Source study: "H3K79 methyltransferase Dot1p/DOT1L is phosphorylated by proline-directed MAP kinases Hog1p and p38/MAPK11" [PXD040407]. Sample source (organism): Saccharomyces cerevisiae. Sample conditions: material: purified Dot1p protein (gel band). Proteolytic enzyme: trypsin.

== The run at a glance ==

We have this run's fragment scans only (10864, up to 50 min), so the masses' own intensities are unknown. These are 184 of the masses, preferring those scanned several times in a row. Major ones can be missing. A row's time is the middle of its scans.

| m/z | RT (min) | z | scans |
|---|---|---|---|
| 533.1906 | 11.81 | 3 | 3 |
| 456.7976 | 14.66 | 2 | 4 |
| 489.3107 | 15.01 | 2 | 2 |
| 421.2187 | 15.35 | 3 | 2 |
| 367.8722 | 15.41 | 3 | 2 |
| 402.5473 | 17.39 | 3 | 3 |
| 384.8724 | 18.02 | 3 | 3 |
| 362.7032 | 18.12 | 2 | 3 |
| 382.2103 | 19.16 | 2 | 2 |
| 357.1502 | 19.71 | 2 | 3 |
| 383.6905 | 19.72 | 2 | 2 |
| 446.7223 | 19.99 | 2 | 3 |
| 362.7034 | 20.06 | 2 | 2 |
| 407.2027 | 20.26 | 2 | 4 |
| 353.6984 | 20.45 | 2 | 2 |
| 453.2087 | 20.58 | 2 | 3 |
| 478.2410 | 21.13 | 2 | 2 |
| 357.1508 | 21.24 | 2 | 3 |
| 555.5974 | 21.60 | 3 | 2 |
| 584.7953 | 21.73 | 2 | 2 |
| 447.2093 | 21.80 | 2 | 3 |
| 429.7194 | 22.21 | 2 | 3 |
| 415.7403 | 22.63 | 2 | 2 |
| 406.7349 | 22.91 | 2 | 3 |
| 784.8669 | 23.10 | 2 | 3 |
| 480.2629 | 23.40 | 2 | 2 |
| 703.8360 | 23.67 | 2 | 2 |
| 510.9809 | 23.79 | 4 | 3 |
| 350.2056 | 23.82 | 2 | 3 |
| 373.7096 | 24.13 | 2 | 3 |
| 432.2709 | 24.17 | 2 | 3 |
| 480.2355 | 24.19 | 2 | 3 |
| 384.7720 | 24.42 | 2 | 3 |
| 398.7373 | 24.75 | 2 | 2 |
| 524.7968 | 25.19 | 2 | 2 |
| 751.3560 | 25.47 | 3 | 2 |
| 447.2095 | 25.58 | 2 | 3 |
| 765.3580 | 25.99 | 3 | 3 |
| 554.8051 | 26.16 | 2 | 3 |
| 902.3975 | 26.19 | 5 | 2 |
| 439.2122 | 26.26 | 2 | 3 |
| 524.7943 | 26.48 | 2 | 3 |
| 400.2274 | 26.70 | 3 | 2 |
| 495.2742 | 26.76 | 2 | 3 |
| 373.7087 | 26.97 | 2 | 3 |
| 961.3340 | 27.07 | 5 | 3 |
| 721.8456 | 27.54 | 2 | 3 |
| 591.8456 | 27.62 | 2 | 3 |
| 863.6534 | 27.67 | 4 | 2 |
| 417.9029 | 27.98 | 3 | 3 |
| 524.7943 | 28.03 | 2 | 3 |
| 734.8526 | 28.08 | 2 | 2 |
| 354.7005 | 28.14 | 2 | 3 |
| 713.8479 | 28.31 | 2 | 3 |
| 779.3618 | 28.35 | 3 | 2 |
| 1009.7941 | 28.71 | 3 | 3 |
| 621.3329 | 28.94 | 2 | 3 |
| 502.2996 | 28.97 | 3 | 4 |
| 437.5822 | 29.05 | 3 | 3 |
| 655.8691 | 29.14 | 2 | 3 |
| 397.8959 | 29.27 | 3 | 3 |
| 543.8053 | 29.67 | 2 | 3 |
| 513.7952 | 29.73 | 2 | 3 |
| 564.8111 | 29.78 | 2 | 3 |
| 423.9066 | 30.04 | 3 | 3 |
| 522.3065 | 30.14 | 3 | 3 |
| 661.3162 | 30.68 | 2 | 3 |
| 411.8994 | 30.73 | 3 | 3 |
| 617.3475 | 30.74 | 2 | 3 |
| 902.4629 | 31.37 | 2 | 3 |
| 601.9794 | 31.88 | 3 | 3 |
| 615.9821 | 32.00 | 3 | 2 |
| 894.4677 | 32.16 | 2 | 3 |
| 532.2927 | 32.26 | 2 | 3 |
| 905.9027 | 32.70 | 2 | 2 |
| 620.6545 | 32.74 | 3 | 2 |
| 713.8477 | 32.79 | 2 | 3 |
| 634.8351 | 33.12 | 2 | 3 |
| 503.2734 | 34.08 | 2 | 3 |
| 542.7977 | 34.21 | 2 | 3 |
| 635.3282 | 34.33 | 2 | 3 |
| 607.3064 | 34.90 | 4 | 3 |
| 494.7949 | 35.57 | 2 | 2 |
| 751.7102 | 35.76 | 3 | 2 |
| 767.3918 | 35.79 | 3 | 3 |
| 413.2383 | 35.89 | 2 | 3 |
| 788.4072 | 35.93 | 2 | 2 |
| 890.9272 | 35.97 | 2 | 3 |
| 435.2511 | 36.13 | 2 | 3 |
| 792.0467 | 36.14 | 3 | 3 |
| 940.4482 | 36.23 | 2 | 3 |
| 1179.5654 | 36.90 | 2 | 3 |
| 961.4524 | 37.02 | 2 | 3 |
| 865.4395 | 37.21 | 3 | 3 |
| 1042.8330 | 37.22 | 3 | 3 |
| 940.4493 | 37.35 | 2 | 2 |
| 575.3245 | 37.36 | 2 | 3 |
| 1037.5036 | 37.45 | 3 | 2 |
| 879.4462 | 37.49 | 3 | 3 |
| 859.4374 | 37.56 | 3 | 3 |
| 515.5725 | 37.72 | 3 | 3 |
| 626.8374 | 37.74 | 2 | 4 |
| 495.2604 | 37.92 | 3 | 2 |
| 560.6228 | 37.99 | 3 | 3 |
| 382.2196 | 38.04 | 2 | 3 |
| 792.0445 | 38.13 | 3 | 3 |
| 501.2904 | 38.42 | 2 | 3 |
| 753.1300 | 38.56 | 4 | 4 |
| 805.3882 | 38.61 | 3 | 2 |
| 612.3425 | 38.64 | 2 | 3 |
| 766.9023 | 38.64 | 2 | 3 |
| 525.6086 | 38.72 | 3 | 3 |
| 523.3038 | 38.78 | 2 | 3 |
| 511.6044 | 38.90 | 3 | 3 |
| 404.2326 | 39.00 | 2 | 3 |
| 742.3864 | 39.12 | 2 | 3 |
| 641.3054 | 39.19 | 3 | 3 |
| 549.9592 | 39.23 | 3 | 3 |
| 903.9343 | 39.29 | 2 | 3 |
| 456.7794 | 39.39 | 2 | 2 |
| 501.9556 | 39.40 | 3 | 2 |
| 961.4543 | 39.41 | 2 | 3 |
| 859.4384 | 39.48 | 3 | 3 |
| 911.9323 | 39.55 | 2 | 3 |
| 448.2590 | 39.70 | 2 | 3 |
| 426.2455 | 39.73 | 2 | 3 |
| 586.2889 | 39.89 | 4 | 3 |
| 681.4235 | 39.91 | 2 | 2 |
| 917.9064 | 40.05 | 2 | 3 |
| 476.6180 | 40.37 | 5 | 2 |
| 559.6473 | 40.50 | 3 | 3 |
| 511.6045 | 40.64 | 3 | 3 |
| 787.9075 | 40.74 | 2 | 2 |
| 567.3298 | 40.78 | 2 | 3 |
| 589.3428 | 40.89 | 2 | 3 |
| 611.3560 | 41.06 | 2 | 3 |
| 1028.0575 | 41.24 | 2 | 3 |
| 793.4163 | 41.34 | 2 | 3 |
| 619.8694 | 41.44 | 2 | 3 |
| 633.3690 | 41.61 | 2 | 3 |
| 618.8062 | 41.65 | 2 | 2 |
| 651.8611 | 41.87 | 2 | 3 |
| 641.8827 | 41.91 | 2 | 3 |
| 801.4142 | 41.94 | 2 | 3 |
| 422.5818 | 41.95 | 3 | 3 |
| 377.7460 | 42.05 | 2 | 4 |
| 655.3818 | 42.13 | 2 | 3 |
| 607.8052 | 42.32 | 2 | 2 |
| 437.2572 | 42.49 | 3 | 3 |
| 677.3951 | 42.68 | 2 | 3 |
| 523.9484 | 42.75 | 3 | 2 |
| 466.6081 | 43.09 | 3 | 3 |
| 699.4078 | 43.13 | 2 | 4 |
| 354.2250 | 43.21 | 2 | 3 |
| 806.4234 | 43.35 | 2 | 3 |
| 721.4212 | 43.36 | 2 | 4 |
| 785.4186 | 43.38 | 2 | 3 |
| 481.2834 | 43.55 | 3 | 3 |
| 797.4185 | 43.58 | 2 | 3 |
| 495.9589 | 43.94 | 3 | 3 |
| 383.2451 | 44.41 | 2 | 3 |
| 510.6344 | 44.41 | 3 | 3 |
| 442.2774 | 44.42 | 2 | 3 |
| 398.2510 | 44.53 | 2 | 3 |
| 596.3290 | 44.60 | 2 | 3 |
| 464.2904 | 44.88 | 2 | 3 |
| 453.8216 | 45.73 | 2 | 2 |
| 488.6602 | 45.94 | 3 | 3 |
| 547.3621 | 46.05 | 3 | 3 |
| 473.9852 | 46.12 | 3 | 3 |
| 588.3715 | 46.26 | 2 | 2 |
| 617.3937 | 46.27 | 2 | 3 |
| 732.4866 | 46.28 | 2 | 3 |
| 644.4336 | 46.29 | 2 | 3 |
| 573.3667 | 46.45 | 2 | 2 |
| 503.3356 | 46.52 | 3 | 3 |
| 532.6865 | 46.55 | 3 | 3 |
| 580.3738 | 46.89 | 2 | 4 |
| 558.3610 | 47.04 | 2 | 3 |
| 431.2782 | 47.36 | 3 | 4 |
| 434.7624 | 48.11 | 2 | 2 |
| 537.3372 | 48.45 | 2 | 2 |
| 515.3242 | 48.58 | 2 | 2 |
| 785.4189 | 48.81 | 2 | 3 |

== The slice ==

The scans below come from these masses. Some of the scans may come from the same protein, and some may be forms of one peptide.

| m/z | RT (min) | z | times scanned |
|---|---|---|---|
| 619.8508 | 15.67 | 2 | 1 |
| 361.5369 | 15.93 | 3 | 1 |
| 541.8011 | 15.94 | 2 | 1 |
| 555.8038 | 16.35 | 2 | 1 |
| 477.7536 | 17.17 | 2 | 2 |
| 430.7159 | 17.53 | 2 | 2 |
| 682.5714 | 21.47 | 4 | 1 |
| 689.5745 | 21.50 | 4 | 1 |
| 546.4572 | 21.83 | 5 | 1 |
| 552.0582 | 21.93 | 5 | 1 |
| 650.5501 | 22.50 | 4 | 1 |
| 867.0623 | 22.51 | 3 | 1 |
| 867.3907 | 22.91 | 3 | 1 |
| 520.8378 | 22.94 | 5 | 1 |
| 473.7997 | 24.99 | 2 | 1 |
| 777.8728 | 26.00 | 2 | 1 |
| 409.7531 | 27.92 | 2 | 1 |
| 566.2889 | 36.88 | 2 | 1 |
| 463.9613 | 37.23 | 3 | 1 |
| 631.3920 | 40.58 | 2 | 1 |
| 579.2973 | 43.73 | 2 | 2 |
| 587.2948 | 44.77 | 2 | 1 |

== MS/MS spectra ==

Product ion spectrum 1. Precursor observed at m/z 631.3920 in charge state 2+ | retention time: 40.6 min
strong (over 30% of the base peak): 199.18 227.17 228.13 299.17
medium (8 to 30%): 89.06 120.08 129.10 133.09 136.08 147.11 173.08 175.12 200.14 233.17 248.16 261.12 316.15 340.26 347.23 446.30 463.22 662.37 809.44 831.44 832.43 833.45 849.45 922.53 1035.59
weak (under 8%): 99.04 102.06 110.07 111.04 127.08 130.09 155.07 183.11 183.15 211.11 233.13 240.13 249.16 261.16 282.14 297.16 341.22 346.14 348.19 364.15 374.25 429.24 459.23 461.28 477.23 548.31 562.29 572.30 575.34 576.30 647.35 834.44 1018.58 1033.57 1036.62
Annotation:
147.11,y1 +K
248.16,y2 +T
347.23,y3 +V
446.30,y4 +V
575.34,y5 +E
662.37,y6 +S
809.44,y7 +F
922.53,y8 +L
227.17,b2 +II
340.26,b3 +I
129.10,y1-H2O
130.09,y1-NH3
1018.58,y9-NH3
199.18,a2
233.17,internal LF-CO
261.16,internal LF
316.15,internal SEV
346.14,internal FSE-H2O
348.19,internal LFS
364.15,internal FSE
374.25,internal ILF
429.24,internal EVVT
461.28,internal ILFS
463.22,internal FSEV
477.23,internal LFSE
102.06,imm E
120.08,imm F
Shortlist: {"IIILFSEVVTK": "very high"}
Protein: Cell division control protein 24 (CDC24, P11433)

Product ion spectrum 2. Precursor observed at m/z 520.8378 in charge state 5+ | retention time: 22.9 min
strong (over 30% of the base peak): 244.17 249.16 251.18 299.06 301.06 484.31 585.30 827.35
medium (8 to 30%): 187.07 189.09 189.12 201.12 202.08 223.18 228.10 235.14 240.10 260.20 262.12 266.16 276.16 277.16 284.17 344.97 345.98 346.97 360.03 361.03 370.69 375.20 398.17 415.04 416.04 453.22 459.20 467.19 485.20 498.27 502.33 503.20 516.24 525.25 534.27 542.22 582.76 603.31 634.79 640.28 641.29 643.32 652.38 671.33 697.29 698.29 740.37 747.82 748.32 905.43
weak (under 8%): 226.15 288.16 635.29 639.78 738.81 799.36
Annotation:
284.17,y2 +HK
534.27,y4 +SY
671.33,y5 +H
905.43,y7 +PH
453.22,y7++
525.25,y9++ +GS
582.76,y10++ +N(+0.98)
639.78,y11++ +N
697.29,y12++ +D
747.82,y13++ +T
266.16,y2-H2O
516.24,y9-H2O++
738.81,y13-H2O++
503.20,b6-H2O
640.28,y11++ isotope
748.32,y13++ isotope
Shortlist: {"SSTSASISASNITDNN(+0.98)GSPHHSYHK": "high"}
Protein: Cell division control protein 24 (CDC24, P11433)

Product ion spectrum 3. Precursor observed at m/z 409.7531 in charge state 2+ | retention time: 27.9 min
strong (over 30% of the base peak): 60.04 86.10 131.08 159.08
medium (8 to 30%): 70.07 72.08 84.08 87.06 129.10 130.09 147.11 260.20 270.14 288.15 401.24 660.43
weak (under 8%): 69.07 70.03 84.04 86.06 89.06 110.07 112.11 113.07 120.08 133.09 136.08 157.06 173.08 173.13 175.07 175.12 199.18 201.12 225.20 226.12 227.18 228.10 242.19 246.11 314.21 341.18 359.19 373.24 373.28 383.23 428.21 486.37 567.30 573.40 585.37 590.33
Annotation:
147.11,y1 +K
260.20,y2 +L
373.28,y3 +I
486.37,y4 +L
573.40,y5 +S
660.43,y6 +S
159.08,b2 +SA
246.11,b3 +S
129.10,y1-H2O
130.09,y1-NH3
242.19,y2-H2O
228.10,b3-H2O
428.21,b5-H2O
60.04,a1
131.08,a2
401.24,prec-NH3++
157.06,internal SS-H2O
173.13,internal SL-CO
175.07,internal SS
199.18,internal LI-CO
201.12,internal SL
227.18,internal LI
270.14,internal SSL-H2O
288.15,internal SSL
314.21,internal SLI
359.19,internal ASSL
84.08,imm K-NH3
86.10,imm L/I
Shortlist: {"SASSLILK": "very high"}
Protein: Cell division control protein 24 (CDC24, P11433)

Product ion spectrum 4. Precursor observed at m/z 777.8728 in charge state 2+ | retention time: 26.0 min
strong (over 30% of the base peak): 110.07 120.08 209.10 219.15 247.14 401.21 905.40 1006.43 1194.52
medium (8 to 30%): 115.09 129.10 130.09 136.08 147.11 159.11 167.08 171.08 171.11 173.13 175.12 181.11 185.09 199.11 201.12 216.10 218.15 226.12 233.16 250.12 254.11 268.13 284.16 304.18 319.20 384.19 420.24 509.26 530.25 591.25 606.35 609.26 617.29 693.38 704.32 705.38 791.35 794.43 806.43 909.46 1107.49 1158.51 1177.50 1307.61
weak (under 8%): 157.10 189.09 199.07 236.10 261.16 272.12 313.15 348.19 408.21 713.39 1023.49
Annotation:
175.12,y1 +R
401.21,y3 +PE
530.25,y4 +E
617.29,y5 +S
704.32,y6 +S
791.35,y7 +S
905.40,y8 +N
1006.43,y9 +T
1107.49,y10 +T
1194.52,y11 +S
1307.61,y12 +I
247.14,b2 +VF
384.19,y3-NH3
1177.50,y11-NH3
219.15,a2
171.08,internal ST-H2O
173.13,internal IS-CO
189.09,internal ST
201.12,internal IS
216.10,internal TN
233.16,internal FI-CO
261.16,internal FI
348.19,internal FIS
120.08,imm F
Shortlist: {"VFISTTNSSSEPER with an M+1 precursor": "high"}
Protein: Cell division control protein 24 (CDC24, P11433)

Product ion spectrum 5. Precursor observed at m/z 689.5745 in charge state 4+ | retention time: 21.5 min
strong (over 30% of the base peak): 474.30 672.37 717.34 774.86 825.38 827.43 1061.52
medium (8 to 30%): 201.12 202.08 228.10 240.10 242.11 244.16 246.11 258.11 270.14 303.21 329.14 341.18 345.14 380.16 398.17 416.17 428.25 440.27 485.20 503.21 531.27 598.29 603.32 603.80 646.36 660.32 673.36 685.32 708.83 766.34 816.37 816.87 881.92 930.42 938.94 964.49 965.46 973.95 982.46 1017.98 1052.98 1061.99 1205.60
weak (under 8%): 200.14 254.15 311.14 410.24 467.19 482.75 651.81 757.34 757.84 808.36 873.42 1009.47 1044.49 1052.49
Against scan 2, the neutral mass is about 155.12 Da heavier. Moved by the same mass, divided by the ion's charge: that scan's y10++ to 660.32 (y11++ here), y11++ to 717.34 (y12++ here), y12++ to 774.86 (y13++ here), y13++ to 825.38 (y14++ here).
Annotation:
303.21,y2 +KR
440.27,y3 +H
827.43,y6 +HSY
964.49,y7 +H
482.75,y7++
531.27,y8++ +P
1205.60,y10 +GS
660.32,y11++ +N
717.34,y12++ +N
774.86,y13++ +D
825.38,y14++ +T
881.92,y15++ +I
938.94,y16++ +N
982.46,y17++ +S
1017.98,y18++ +A
651.81,y11-NH3++
708.83,y12-NH3++
766.34,y13-NH3++
816.37,y14-H2O++
816.87,y14-NH3++
973.95,y17-NH3++
1009.47,y18-NH3++
1052.49,y19-H2O++
1052.98,y19-NH3++
258.11,b3-H2O
345.14,b4-H2O
416.17,b5-H2O
503.21,b6-H2O
685.32,prec-NH3++++
201.12,internal SI
202.08,internal SN
228.10,internal SAS-H2O
242.11,internal GSP
246.11,internal SAS
Shortlist: {"SSTSASISASNITDNNGSPHHSYHKR": "very high"}
Protein: Cell division control protein 24 (CDC24, P11433)

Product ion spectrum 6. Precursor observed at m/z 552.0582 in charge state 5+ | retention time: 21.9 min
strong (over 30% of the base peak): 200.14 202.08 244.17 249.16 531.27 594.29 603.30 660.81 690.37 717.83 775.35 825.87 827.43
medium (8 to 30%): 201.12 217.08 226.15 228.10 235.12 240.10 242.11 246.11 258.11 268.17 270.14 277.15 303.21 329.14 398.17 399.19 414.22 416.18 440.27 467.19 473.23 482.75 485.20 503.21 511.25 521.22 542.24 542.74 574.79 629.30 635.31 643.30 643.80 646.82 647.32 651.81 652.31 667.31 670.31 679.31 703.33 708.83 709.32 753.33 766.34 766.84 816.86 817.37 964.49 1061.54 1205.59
Against scan 5, this peptide measures about 0.99 Da heavier. Shared peaks include that scan's y2, y3, y6, y7, y7++, y8++ and y10. Moved by the same mass, divided by the ion's charge: that scan's y11++ to 660.81, y12++ to 717.83, y13++ to 775.35, y14++ to 825.87.
Annotation:
303.21,y2 +KR
440.27,y3 +H
690.37,y5 +SY
827.43,y6 +H
414.22,y6++
964.49,y7 +H
482.75,y7++
1061.54,y8 +P
531.27,y8++
574.79,y9++ +S
1205.59,y10 +G
603.30,y10++
660.81,y11++ +N(+0.98)
717.83,y12++ +N
775.35,y13++ +D
825.87,y14++ +T
679.31,y18+++
521.22,b6
594.29,y10-H2O++
651.81,y11-H2O++
708.83,y12-H2O++
709.32,y12-NH3++
766.34,y13-H2O++
766.84,y13-NH3++
816.86,y14-H2O++
258.11,b3-H2O
416.18,b5-H2O
503.21,b6-H2O
703.33,b8-H2O
201.12,internal SI
202.08,internal SN
217.08,internal TD
228.10,internal SAS-H2O
235.12,internal PH
242.11,internal GSP
246.11,internal SAS
652.31,y11-H2O++ isotope
Shortlist: {"SSTSASISASNITDNN(+0.98)GSPHHSYHKR": "very high"}
Protein: Cell division control protein 24 (CDC24, P11433)

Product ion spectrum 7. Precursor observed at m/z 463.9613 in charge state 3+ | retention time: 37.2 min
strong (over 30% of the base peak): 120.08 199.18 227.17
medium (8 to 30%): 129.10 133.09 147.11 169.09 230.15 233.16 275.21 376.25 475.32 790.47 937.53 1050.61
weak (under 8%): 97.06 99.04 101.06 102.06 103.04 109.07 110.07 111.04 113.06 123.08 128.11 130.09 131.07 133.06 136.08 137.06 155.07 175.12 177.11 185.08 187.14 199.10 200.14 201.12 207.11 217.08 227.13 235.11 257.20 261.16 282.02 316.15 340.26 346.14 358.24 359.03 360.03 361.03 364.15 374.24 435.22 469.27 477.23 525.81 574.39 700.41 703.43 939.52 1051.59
Against scan 1, this peptide measures about 128.09 Da heavier. Shared peaks include that scan's b2, b3 and y1. Shifted by that mass: that scan's y2 to 376.25 (y3 here), y3 to 475.32 (y4 here), y4 to 574.39 (y5 here), y5 to 703.43 (y6 here), y6 to 790.47 (y7 here).
Annotation:
147.11,y1 +K
275.21,y2 +K
376.25,y3 +T
475.32,y4 +V
574.39,y5 +V
703.43,y6 +E
790.47,y7 +S
937.53,y8 +F
469.27,y8++
1050.61,y9 +L
525.81,y9++
227.17,b2 +II
340.26,b3 +I
129.10,y1-H2O
130.09,y1-NH3
257.20,y2-H2O
358.24,y3-H2O
199.18,a2
201.12,internal VT
207.11,internal FS-CO
217.08,internal SE
230.15,internal TK
233.16,internal LF-CO
235.11,internal FS
261.16,internal LF
316.15,internal SEV
346.14,internal FSE-H2O
364.15,internal FSE
374.24,internal ILF
477.23,internal LFSE
102.06,imm E
120.08,imm F
Shortlist: {"IIILFSEVVTKK": "very high"}
Protein: Cell division control protein 24 (CDC24, P11433)

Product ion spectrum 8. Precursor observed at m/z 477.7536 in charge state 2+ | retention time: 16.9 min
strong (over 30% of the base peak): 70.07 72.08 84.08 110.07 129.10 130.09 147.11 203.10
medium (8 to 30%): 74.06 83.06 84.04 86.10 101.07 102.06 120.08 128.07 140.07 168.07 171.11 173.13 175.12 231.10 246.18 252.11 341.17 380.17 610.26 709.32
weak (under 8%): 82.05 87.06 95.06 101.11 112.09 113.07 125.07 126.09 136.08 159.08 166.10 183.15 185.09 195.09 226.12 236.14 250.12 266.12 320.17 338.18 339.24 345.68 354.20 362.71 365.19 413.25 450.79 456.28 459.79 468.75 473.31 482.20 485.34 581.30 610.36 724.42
Annotation:
147.11,y1 +K
246.18,y2 +V
473.31,y4 +QV
610.36,y5 +H
724.42,y6 +N
362.71,y6++
231.10,b2 +TE
482.20,b4 +NH
610.26,b5 +Q
709.32,b6 +V
129.10,y1-H2O
130.09,y1-NH3
456.28,y4-NH3
354.20,y6-NH3++
74.06,a1
203.10,a2
468.75,prec-H2O++
252.11,internal NH
266.12,internal HQ
365.19,internal HQV
380.17,internal NHQ
72.08,imm V
84.04,imm E-H2O
84.08,imm K-NH3
87.06,imm N
101.07,imm Q
101.11,imm K
102.06,imm E
110.07,imm H
Shortlist: {"TENHQVVK": "very high"}
Protein: Cell division control protein 24 (CDC24, P11433)

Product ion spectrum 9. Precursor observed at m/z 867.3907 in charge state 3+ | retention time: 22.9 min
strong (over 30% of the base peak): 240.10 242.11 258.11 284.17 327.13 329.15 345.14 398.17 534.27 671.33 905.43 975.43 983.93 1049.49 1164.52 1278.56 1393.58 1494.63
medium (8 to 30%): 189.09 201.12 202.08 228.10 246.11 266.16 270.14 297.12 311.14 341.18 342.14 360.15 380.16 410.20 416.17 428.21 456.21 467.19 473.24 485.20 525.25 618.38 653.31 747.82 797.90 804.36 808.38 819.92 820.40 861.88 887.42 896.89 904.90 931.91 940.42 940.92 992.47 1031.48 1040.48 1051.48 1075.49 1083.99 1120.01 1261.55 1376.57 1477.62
The same neutral mass as scan 2, at another charge and at about the same time. Recurring here: that scan's y2, y4, y5, y7, y9++ and y13++.
Annotation:
284.17,y2 +HK
534.27,y4 +SY
671.33,y5 +H
808.38,y6 +H
905.43,y7 +P
992.47,y8 +S
1049.49,y9 +G
525.25,y9++
1164.52,y10 +N(+0.98)
1278.56,y11 +N
1393.58,y12 +D
1494.63,y13 +T
747.82,y13++
804.36,y14++ +I
904.90,y16++ +SN
940.42,y17++ +A
983.93,y18++ +S
1040.48,y19++ +I
1083.99,y20++ +S
266.16,y2-H2O
653.31,y5-H2O
887.42,y7-H2O
1031.48,y9-H2O
1376.57,y12-NH3
931.91,y17-NH3++
1075.49,y20-NH3++
258.11,b3-H2O
345.14,b4-H2O
416.17,b5-H2O
189.09,internal ST
201.12,internal SI
202.08,internal SN
228.10,internal SAS-H2O
242.11,internal GSP
246.11,internal SAS
360.15,internal SASN
940.92,y17++ isotope
Shortlist: {"SSTSASISASNITDNN(+0.98)GSPHHSYHK": "very high"}
Protein: Cell division control protein 24 (CDC24, P11433)

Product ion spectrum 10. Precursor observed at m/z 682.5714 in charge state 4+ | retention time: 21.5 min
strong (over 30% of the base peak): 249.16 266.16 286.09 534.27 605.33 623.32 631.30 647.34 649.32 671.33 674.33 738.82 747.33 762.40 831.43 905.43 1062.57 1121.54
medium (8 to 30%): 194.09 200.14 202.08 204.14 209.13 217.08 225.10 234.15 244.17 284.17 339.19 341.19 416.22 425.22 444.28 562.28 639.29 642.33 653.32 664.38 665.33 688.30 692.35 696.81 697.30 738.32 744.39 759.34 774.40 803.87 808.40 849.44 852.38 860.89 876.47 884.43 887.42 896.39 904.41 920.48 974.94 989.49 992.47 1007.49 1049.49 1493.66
Relative to scan 2, the neutral mass is about 127.10 Da heavier. Shared peaks include scan 2's y2, y4, y5 and y7.
Annotation:
284.17,y2 +HK
534.27,y4 +SY
671.33,y5 +H
808.40,y6 +H
905.43,y7 +P
992.47,y8 +S
1049.49,y9 +G
639.29,y11++ +NN
696.81,y12++ +D
1493.66,y13 +T
747.33,y13++
803.87,y14++ +I
860.89,y15++ +N
904.41,y16++ +S
562.28,b6
649.32,b7 +S
762.40,b8 +I
849.44,b9 +S
425.22,b9++
920.48,b10 +A
1007.49,b11 +S
1121.54,b12 +N
266.16,y2-H2O
653.32,y5-H2O
887.42,y7-H2O
688.30,y12-NH3++
738.32,y13-H2O++
738.82,y13-NH3++
852.38,y15-NH3++
974.94,y18-NH3++
631.30,b7-H2O
744.39,b8-H2O
831.43,b9-H2O
416.22,b9-H2O++
989.49,b11-H2O
202.08,internal SN
217.08,internal TD
225.10,internal HS
759.34,internal PHHSYH
697.30,y12++ isotope
Shortlist: {"KSSTSASISASNITDNNGSPHHSYHK": "very high"}
Protein: Cell division control protein 24 (CDC24, P11433)

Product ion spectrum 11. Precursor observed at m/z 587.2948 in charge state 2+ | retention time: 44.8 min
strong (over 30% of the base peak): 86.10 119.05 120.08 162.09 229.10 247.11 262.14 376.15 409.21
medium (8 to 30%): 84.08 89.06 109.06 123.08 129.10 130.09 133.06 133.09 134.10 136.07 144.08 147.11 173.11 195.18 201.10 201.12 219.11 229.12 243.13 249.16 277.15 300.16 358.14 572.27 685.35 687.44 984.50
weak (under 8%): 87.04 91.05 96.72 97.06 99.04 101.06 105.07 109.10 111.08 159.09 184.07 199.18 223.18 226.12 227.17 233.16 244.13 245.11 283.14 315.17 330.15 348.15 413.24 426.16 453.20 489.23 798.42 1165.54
Annotation:
147.11,y1 +K
262.14,y2 +D
409.21,y3 +F
572.27,y4 +Y
685.35,y5 +L
984.50,y8 +GEL
247.11,b2 +(+42.01)-FG
376.15,b3 +E
489.23,b4 +L
129.10,y1-H2O
130.09,y1-NH3
244.13,y2-H2O
245.11,y2-NH3
229.10,b2-H2O
358.14,b3-H2O
162.09,a1
219.11,a2
348.15,a3
199.18,internal LL-CO
227.17,internal LL
243.13,internal EL
249.16,internal LY-CO
277.15,internal LY
300.16,internal GEL
413.24,internal GELL
426.16,internal YFD
84.08,imm K-NH3
86.10,imm L/I
120.08,imm F
136.07,imm Y
Shortlist: {"(+42.01)-FGELLYFDK": "high"}
Protein: Cell division control protein 24 (CDC24, P11433)

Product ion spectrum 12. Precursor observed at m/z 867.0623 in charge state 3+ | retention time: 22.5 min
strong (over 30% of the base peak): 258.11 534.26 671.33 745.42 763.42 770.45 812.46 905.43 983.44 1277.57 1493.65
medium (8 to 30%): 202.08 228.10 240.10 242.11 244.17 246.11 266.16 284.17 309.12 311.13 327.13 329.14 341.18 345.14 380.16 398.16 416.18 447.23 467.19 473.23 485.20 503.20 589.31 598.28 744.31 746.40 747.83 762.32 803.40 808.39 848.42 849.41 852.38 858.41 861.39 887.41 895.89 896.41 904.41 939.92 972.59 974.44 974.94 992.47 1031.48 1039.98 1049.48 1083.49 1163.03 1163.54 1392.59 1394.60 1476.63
Relative to scan 9, the neutral mass is about 0.99 Da lighter. Shared peaks include that scan's y2, y4, y5, y6, y7, y8 and y9. Shifted by that mass, divided by the ion's charge: that scan's y10 to 1163.54, y11 to 1277.57, y12 to 1392.59, y13 to 1493.65, y16++ to 904.41.
Annotation:
284.17,y2 +HK
447.23,y3 +Y
534.26,y4 +S
671.33,y5 +H
808.39,y6 +H
905.43,y7 +P
992.47,y8 +S
1049.48,y9 +G
1163.54,y10 +N
1277.57,y11 +N
1392.59,y12 +D
1493.65,y13 +T
904.41,y16++ +SNI
939.92,y17++ +A
983.44,y18++ +S
1039.98,y19++ +I
1083.49,y20++ +S
266.16,y2-H2O
1031.48,y9-H2O
1476.63,y13-NH3
852.38,y15-NH3++
895.89,y16-NH3++
974.44,y18-H2O++
974.94,y18-NH3++
258.11,b3-H2O
345.14,b4-H2O
416.18,b5-H2O
503.20,b6-H2O
861.39,prec-NH3+++
202.08,internal SN
228.10,internal SAS-H2O
242.11,internal GSP
246.11,internal SAS
Shortlist: {"SSTSASISASNITDNNGSPHHSYHK": "very high"}
Protein: Cell division control protein 24 (CDC24, P11433)

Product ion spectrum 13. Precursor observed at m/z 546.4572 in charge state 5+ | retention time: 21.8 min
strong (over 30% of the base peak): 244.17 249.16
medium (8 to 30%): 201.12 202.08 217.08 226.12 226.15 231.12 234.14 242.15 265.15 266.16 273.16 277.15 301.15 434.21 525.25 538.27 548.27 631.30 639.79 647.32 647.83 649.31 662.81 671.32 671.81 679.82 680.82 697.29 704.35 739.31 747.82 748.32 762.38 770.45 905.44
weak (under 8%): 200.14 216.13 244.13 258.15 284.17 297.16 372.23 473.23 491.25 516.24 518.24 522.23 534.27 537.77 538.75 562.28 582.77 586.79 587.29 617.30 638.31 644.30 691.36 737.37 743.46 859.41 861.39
Against scan 10, this peptide measures about 0.99 Da heavier. The peaks in common include scan 10's b6, b7, y2, y4, y5 and y7. Shifted by that mass, divided by the ion's charge: that scan's y11++ to 639.79, y12++ to 697.29, y13++ to 747.82, y15++ to 861.39.
Annotation:
284.17,y2 +HK
534.27,y4 +SY
671.32,y5 +H
905.44,y7 +PH
525.25,y9++ +GS
582.77,y10++ +N(+0.98)
639.79,y11++ +N
697.29,y12++ +D
747.82,y13++ +T
861.39,y15++ +NI
216.13,b2 +KS
491.25,b5 +STS
562.28,b6 +A
649.31,b7 +S
266.16,y2-H2O
516.24,y9-H2O++
739.31,y13-NH3++
473.23,b5-H2O
631.30,b7-H2O
748.32,y13++ isotope
Shortlist: {"KSSTSASISASNITDNN(+0.98)GSPHHSYHK": "high", "KSSTSASISASNITDN(+0.98)NGSPHHSYHK": "very low"}
The peaks do not settle the modification site.
Protein: Cell division control protein 24 (CDC24, P11433)

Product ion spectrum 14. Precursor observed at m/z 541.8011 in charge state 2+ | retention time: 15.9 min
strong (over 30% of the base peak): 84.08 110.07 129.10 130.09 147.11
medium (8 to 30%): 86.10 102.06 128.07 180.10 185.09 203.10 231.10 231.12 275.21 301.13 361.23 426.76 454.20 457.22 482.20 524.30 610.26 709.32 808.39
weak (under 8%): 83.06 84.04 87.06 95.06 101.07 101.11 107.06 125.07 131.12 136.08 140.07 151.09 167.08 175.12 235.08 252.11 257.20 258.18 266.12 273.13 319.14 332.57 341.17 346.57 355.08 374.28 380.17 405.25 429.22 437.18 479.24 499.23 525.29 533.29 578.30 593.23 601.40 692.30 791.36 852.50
Relative to scan 8, this peptide measures about 128.10 Da heavier. The peaks in common include scan 8's b2, b4, b5, b6 and y1. Shifted by that mass, divided by the ion's charge: scan 8's y2 to 374.28 (y3 here), y4 to 601.40 (y5 here), y6 to 852.50 (y7 here), y6++ to 426.76 (y7++ here).
Annotation:
147.11,y1 +K
275.21,y2 +K
374.28,y3 +V
601.40,y5 +QV
852.50,y7 +NH
426.76,y7++
231.10,b2 +TE
482.20,b4 +NH
610.26,b5 +Q
709.32,b6 +V
808.39,b7 +V
129.10,y1-H2O
130.09,y1-NH3
257.20,y2-H2O
258.18,y2-NH3
593.23,b5-NH3
692.30,b6-NH3
203.10,a2
454.20,a4
533.29,prec-NH3++
380.17,internal NHQ
479.24,internal NHQV
84.04,imm E-H2O
84.08,imm K-NH3
87.06,imm N
101.07,imm Q
101.11,imm K
102.06,imm E
110.07,imm H
Shortlist: {"TENHQVVKK": "very high"}
Protein: Cell division control protein 24 (CDC24, P11433)

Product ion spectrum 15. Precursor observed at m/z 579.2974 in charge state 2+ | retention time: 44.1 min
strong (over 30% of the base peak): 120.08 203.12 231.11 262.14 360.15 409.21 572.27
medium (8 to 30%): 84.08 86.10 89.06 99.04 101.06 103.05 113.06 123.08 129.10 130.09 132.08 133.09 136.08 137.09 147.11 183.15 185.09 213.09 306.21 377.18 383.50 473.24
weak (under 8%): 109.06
Compared with scan 11, the neutral mass is about 15.99 Da lighter. Shared peaks include that scan's y1, y2, y3 and y4. Shifted by that mass: that scan's b2 to 231.11, b3 to 360.15, b4 to 473.24.
Annotation:
147.11,y1 +K
262.14,y2 +D
409.21,y3 +F
572.27,y4 +Y
231.11,b2 +(+26.02)-FG
360.15,b3 +E
473.24,b4 +L
129.10,y1-H2O
130.09,y1-NH3
203.12,a2
84.08,imm K-NH3
86.10,imm L/I
120.08,imm F
136.08,imm Y
Shortlist: {"(+26.02)-FGELLYFDK": "high"}
Protein: Cell division control protein 24 (CDC24, P11433)

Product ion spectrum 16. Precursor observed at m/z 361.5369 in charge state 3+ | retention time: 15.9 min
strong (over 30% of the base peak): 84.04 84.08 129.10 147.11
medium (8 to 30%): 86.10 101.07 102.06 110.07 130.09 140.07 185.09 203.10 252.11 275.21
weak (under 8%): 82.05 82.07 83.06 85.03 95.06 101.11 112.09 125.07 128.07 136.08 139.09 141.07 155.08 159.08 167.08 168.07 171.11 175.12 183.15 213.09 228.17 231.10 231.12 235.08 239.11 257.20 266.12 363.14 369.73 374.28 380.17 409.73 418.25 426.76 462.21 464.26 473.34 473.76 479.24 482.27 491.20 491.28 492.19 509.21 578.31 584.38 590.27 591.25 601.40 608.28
The same neutral mass as scan 14, at another charge and at about the same time. The peaks in common include scan 14's b2, y1, y2, y3, y5 and y7++.
Annotation:
147.11,y1 +K
275.21,y2 +K
374.28,y3 +V
473.34,y4 +V
601.40,y5 +Q
369.73,y6++ +H
426.76,y7++ +N
491.28,y8++ +E
231.10,b2 +TE
129.10,y1-H2O
130.09,y1-NH3
257.20,y2-H2O
584.38,y5-NH3
418.25,y7-NH3++
482.27,y8-H2O++
213.09,b2-H2O
203.10,a2
380.17,internal NHQ
464.26,internal HQVV
479.24,internal NHQV
509.21,internal ENHQ
84.04,imm E-H2O
84.08,imm K-NH3
101.07,imm Q
101.11,imm K
102.06,imm E
110.07,imm H
Shortlist: {"TENHQVVKK": "very high"}
Protein: Cell division control protein 24 (CDC24, P11433)

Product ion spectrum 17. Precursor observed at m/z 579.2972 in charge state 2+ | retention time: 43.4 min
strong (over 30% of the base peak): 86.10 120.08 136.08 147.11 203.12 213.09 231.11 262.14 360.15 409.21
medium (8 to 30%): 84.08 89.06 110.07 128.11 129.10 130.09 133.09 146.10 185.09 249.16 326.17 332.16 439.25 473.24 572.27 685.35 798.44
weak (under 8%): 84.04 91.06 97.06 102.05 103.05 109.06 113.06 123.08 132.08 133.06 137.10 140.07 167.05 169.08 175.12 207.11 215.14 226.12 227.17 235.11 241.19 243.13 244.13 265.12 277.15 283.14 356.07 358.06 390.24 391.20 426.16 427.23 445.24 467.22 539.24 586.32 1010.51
Same precursor as scan 15. Recurring here: scan 15's b2, b3, b4, y1, y2, y3 and y4.
Annotation:
147.11,y1 +K
262.14,y2 +D
409.21,y3 +F
572.27,y4 +Y
685.35,y5 +L
798.44,y6 +L
231.11,b2 +(+26.02)-FG
360.15,b3 +E
473.24,b4 +L
586.32,b5 +L
129.10,y1-H2O
130.09,y1-NH3
244.13,y2-H2O
391.20,y3-H2O
146.10,a1
203.12,a2
332.16,a3
445.24,a4
215.14,internal EL-CO
227.17,internal LL
243.13,internal EL
249.16,internal LY-CO
277.15,internal LY
390.24,internal LLY
426.16,internal YFD
84.04,imm E-H2O
84.08,imm K-NH3
86.10,imm L/I
102.05,imm E
120.08,imm F
136.08,imm Y
Shortlist: {"(+26.02)-FGELLYFDK": "moderate"}
Protein: Cell division control protein 24 (CDC24, P11433), if the peptide is right

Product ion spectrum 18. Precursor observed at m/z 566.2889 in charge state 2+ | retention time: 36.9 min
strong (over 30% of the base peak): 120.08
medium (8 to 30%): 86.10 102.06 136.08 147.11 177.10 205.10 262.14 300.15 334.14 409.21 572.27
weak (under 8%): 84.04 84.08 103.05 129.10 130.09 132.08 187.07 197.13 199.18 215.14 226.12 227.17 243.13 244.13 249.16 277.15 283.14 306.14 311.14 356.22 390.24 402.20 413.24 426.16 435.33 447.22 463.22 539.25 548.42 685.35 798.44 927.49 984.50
Against scan 15, the neutral mass is about 26.02 Da lighter. Recurring here: scan 15's y1, y2, y3 and y4. Moved by the same mass: that scan's b2 to 205.10, b3 to 334.14, b4 to 447.22.
Annotation:
147.11,y1 +K
262.14,y2 +D
409.21,y3 +F
572.27,y4 +Y
685.35,y5 +L
798.44,y6 +L
927.49,y7 +E
984.50,y8 +G
205.10,b2 +FG
334.14,b3 +E
447.22,b4 +L
129.10,y1-H2O
130.09,y1-NH3
244.13,y2-H2O
177.10,a2
306.14,a3
187.07,internal GE
199.18,internal LL-CO
215.14,internal EL-CO
227.17,internal LL
243.13,internal EL
249.16,internal LY-CO
277.15,internal LY
283.14,internal YF-CO
300.15,internal GEL
311.14,internal YF
356.22,internal ELL
390.24,internal LLY
413.24,internal GELL
426.16,internal YFD
539.25,internal LYFD
84.04,imm E-H2O
84.08,imm K-NH3
86.10,imm L/I
102.06,imm E
120.08,imm F
136.08,imm Y
Shortlist: {"FGELLYFDK": "very high"}
Protein: Cell division control protein 24 (CDC24, P11433)

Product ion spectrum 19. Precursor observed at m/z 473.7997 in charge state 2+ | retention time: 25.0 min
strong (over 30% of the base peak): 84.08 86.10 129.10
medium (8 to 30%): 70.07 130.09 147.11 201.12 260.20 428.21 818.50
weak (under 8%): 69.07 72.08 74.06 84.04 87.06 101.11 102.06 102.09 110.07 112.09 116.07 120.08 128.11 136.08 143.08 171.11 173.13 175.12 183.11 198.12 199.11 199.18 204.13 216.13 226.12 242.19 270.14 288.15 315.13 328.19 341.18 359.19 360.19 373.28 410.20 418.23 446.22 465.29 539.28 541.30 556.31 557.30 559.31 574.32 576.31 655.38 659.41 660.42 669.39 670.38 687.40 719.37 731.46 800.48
Relative to scan 3, the neutral mass is about 128.09 Da heavier. The peaks in common include that scan's y1, y2, y3 and y6.
Annotation:
147.11,y1 +K
260.20,y2 +L
373.28,y3 +I
660.42,y6 +SSL
731.46,y7 +A
818.50,y8 +S
216.13,b2 +KS
574.32,b6
687.40,b7 +I
800.48,b8 +L
129.10,y1-H2O
130.09,y1-NH3
242.19,y2-H2O
198.12,b2-H2O
199.11,b2-NH3
270.14,b3-NH3
556.31,b6-H2O
557.30,b6-NH3
669.39,b7-H2O
670.38,b7-NH3
101.11,a1
659.41,a7
465.29,prec-NH3++
288.15,internal SSL
359.19,internal ASSL
84.08,imm K-NH3
86.10,imm L/I
Shortlist: {"KSASSLILK": "very high"}
Protein: Cell division control protein 24 (CDC24, P11433)

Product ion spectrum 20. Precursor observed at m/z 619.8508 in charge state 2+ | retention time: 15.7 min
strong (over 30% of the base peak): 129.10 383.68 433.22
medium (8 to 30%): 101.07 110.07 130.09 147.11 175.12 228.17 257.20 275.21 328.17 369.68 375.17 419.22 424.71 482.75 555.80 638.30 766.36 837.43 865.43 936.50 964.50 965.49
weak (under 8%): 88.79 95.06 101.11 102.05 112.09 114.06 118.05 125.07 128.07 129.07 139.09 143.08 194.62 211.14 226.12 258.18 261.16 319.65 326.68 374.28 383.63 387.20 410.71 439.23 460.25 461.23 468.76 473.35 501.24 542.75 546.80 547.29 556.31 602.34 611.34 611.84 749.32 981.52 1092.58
Against scan 16, the neutral mass is about 156.10 Da heavier. Recurring here: scan 16's y1, y2, y3 and y4. Moved by the same mass: that scan's b2 to 387.20 (b3 here).
Annotation:
147.11,y1 +K
275.21,y2 +K
374.28,y3 +V
473.35,y4 +V
387.20,b3 +RTE
501.24,b4 +N
638.30,b5 +H
319.65,b5++
766.36,b6 +Q
383.68,b6++
865.43,b7 +V
433.22,b7++
964.50,b8 +V
482.75,b8++
1092.58,b9 +K
546.80,b9++
129.10,y1-H2O
130.09,y1-NH3
257.20,y2-H2O
258.18,y2-NH3
375.17,b6-NH3++
424.71,b7-NH3++
837.43,a7
936.50,a8
611.34,prec-NH3++
228.17,internal VK
101.07,imm Q
101.11,imm K
102.05,imm E
110.07,imm H
112.09,imm R-NH3
611.84,prec-NH3++ isotope
Shortlist: {"RTENHQVVKK": "very high"}
Protein: Cell division control protein 24 (CDC24, P11433)

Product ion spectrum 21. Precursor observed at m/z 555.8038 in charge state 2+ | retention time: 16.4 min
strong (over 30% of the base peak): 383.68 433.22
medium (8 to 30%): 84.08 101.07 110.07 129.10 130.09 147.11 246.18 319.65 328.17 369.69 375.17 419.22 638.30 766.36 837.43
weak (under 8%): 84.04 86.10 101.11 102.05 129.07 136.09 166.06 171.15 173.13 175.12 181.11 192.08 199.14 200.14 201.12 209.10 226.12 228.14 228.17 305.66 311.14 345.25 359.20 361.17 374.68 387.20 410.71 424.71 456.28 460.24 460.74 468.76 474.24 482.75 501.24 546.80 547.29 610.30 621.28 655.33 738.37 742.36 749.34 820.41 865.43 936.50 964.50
Against scan 20, this peptide measures about 128.09 Da lighter. Recurring here: scan 20's b5++, b6, b6++, b7, b7++, b8, b8++ and y1. Shifted by that mass: that scan's y3 to 246.18 (y2 here), y4 to 345.25 (y3 here).
Annotation:
147.11,y1 +K
246.18,y2 +V
345.25,y3 +V
387.20,b3 +RTE
501.24,b4 +N
638.30,b5 +H
319.65,b5++
766.36,b6 +Q
383.68,b6++
865.43,b7 +V
433.22,b7++
964.50,b8 +V
482.75,b8++
129.10,y1-H2O
130.09,y1-NH3
228.17,y2-H2O
456.28,y4-NH3
621.28,b5-NH3
311.14,b5-NH3++
749.34,b6-NH3
374.68,b6-H2O++
375.17,b6-NH3++
424.71,b7-NH3++
474.24,b8-NH3++
359.20,a3
610.30,a5
738.37,a6
837.43,a7
936.50,a8
546.80,prec-H2O++
547.29,prec-NH3++
171.15,internal VV-CO
199.14,internal VV
200.14,internal QV-CO
228.14,internal QV
84.04,imm E-H2O
84.08,imm K-NH3
101.07,imm Q
101.11,imm K
102.05,imm E
110.07,imm H
Shortlist: {"RTENHQVVK": "very high"}
Protein: Cell division control protein 24 (CDC24, P11433)

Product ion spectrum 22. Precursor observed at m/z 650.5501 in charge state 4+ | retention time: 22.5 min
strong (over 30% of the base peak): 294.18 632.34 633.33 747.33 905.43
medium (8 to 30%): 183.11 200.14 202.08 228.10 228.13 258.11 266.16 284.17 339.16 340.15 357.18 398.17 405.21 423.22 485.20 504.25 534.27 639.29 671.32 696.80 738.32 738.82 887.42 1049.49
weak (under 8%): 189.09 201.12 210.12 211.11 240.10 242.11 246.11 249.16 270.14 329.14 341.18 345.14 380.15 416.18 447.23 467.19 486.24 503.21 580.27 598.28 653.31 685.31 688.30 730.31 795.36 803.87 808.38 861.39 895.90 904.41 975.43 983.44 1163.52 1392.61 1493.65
The same neutral mass as scan 12, at another charge and at about the same time. Recurring here: scan 12's y6, y7, y9, y10, y12, y13, y16++ and y18++.
Annotation:
284.17,y2 +HK
447.23,y3 +Y
534.27,y4 +S
671.32,y5 +H
808.38,y6 +H
905.43,y7 +P
1049.49,y9 +GS
1163.52,y10 +N
639.29,y11++ +N
1392.61,y12 +D
696.80,y12++
1493.65,y13 +T
747.33,y13++
803.87,y14++ +I
904.41,y16++ +SN
983.44,y18++ +SA
266.16,y2-H2O
653.31,y5-H2O
688.30,y12-NH3++
738.32,y13-H2O++
738.82,y13-NH3++
795.36,y14-NH3++
895.90,y16-NH3++
258.11,b3-H2O
345.14,b4-H2O
416.18,b5-H2O
503.21,b6-H2O
861.39,b10-H2O
975.43,b11-H2O
228.10,internal SAS-H2O
242.11,internal GSP
246.11,internal SAS
Shortlist: {"SSTSASISASNITDNNGSPHHSYHK": "very high"}
Protein: Cell division control protein 24 (CDC24, P11433)

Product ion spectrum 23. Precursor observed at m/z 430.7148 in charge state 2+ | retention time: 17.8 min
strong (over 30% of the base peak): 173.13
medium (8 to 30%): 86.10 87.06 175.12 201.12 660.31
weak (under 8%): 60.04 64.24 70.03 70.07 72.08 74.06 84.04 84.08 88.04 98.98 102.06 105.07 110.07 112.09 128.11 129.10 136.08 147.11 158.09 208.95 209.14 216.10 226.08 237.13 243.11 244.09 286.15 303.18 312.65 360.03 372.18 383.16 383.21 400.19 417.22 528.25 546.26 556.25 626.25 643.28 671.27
Annotation:
175.12,y1 +R
303.18,y2 +Q
417.22,y3 +N
546.26,y4 +E
660.31,y5 +N
201.12,b2 +SI
158.09,y1-NH3
286.15,y2-NH3
400.19,y3-NH3
528.25,y4-H2O
643.28,y5-NH3
60.04,a1
173.13,a2
216.10,internal NE-CO
226.08,internal NE-H2O
243.11,internal NQ
244.09,internal NE
84.04,imm E-H2O
86.10,imm L/I
87.06,imm N
102.06,imm E
112.09,imm R-NH3
Shortlist: {"SINENQR": "very high"}
Protein: Cell division control protein 24 (CDC24, P11433)

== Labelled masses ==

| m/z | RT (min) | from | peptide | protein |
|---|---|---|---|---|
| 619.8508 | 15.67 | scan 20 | RTENHQVVKK | CDC24 |
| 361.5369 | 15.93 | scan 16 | TENHQVVKK | CDC24 |
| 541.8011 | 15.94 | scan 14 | TENHQVVKK | CDC24 |
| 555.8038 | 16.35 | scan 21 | RTENHQVVK | CDC24 |
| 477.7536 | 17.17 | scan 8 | TENHQVVK | CDC24 |
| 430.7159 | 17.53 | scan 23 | SINENQR | CDC24 |
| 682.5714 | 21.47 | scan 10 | KSSTSASISASNITDNNGSPHHSYHK | CDC24 |
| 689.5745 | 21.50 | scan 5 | SSTSASISASNITDNNGSPHHSYHKR | CDC24 |
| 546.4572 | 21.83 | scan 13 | KSSTSASISASNITDNN(+0.98)GSPHHSYHK (site uncertain) | CDC24 |
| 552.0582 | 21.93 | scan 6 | SSTSASISASNITDNN(+0.98)GSPHHSYHKR | CDC24 |
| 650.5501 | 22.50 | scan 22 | SSTSASISASNITDNNGSPHHSYHK | CDC24 |
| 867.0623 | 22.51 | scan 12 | SSTSASISASNITDNNGSPHHSYHK | CDC24 |
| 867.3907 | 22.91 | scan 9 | SSTSASISASNITDNN(+0.98)GSPHHSYHK | CDC24 |
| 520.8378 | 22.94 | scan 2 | SSTSASISASNITDNN(+0.98)GSPHHSYHK | CDC24 |
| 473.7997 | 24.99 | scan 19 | KSASSLILK | CDC24 |
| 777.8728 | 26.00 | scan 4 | VFISTTNSSSEPER with an M+1 precursor | CDC24 |
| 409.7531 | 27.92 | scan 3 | SASSLILK | CDC24 |
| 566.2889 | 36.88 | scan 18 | FGELLYFDK | CDC24 |
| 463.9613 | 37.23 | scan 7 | IIILFSEVVTKK | CDC24 |
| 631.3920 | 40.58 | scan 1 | IIILFSEVVTK | CDC24 |
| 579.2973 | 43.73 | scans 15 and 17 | (+26.02)-FGELLYFDK | CDC24 |
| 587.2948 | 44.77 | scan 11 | (+42.01)-FGELLYFDK | CDC24 |

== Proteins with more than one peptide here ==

- Scans 1, 2, 3, 4, 5, 6, 7, 8, 9, 10, 11, 12, 13, 14, 15, 16, 18, 19, 20, 21, 22 and 23: 14 peptides of Cell division control protein 24 (CDC24, P11433). These scans cover residues 450-466, 482-504, 514-533 and 535-561 of its 854 residues. Scan 17 may belong here too.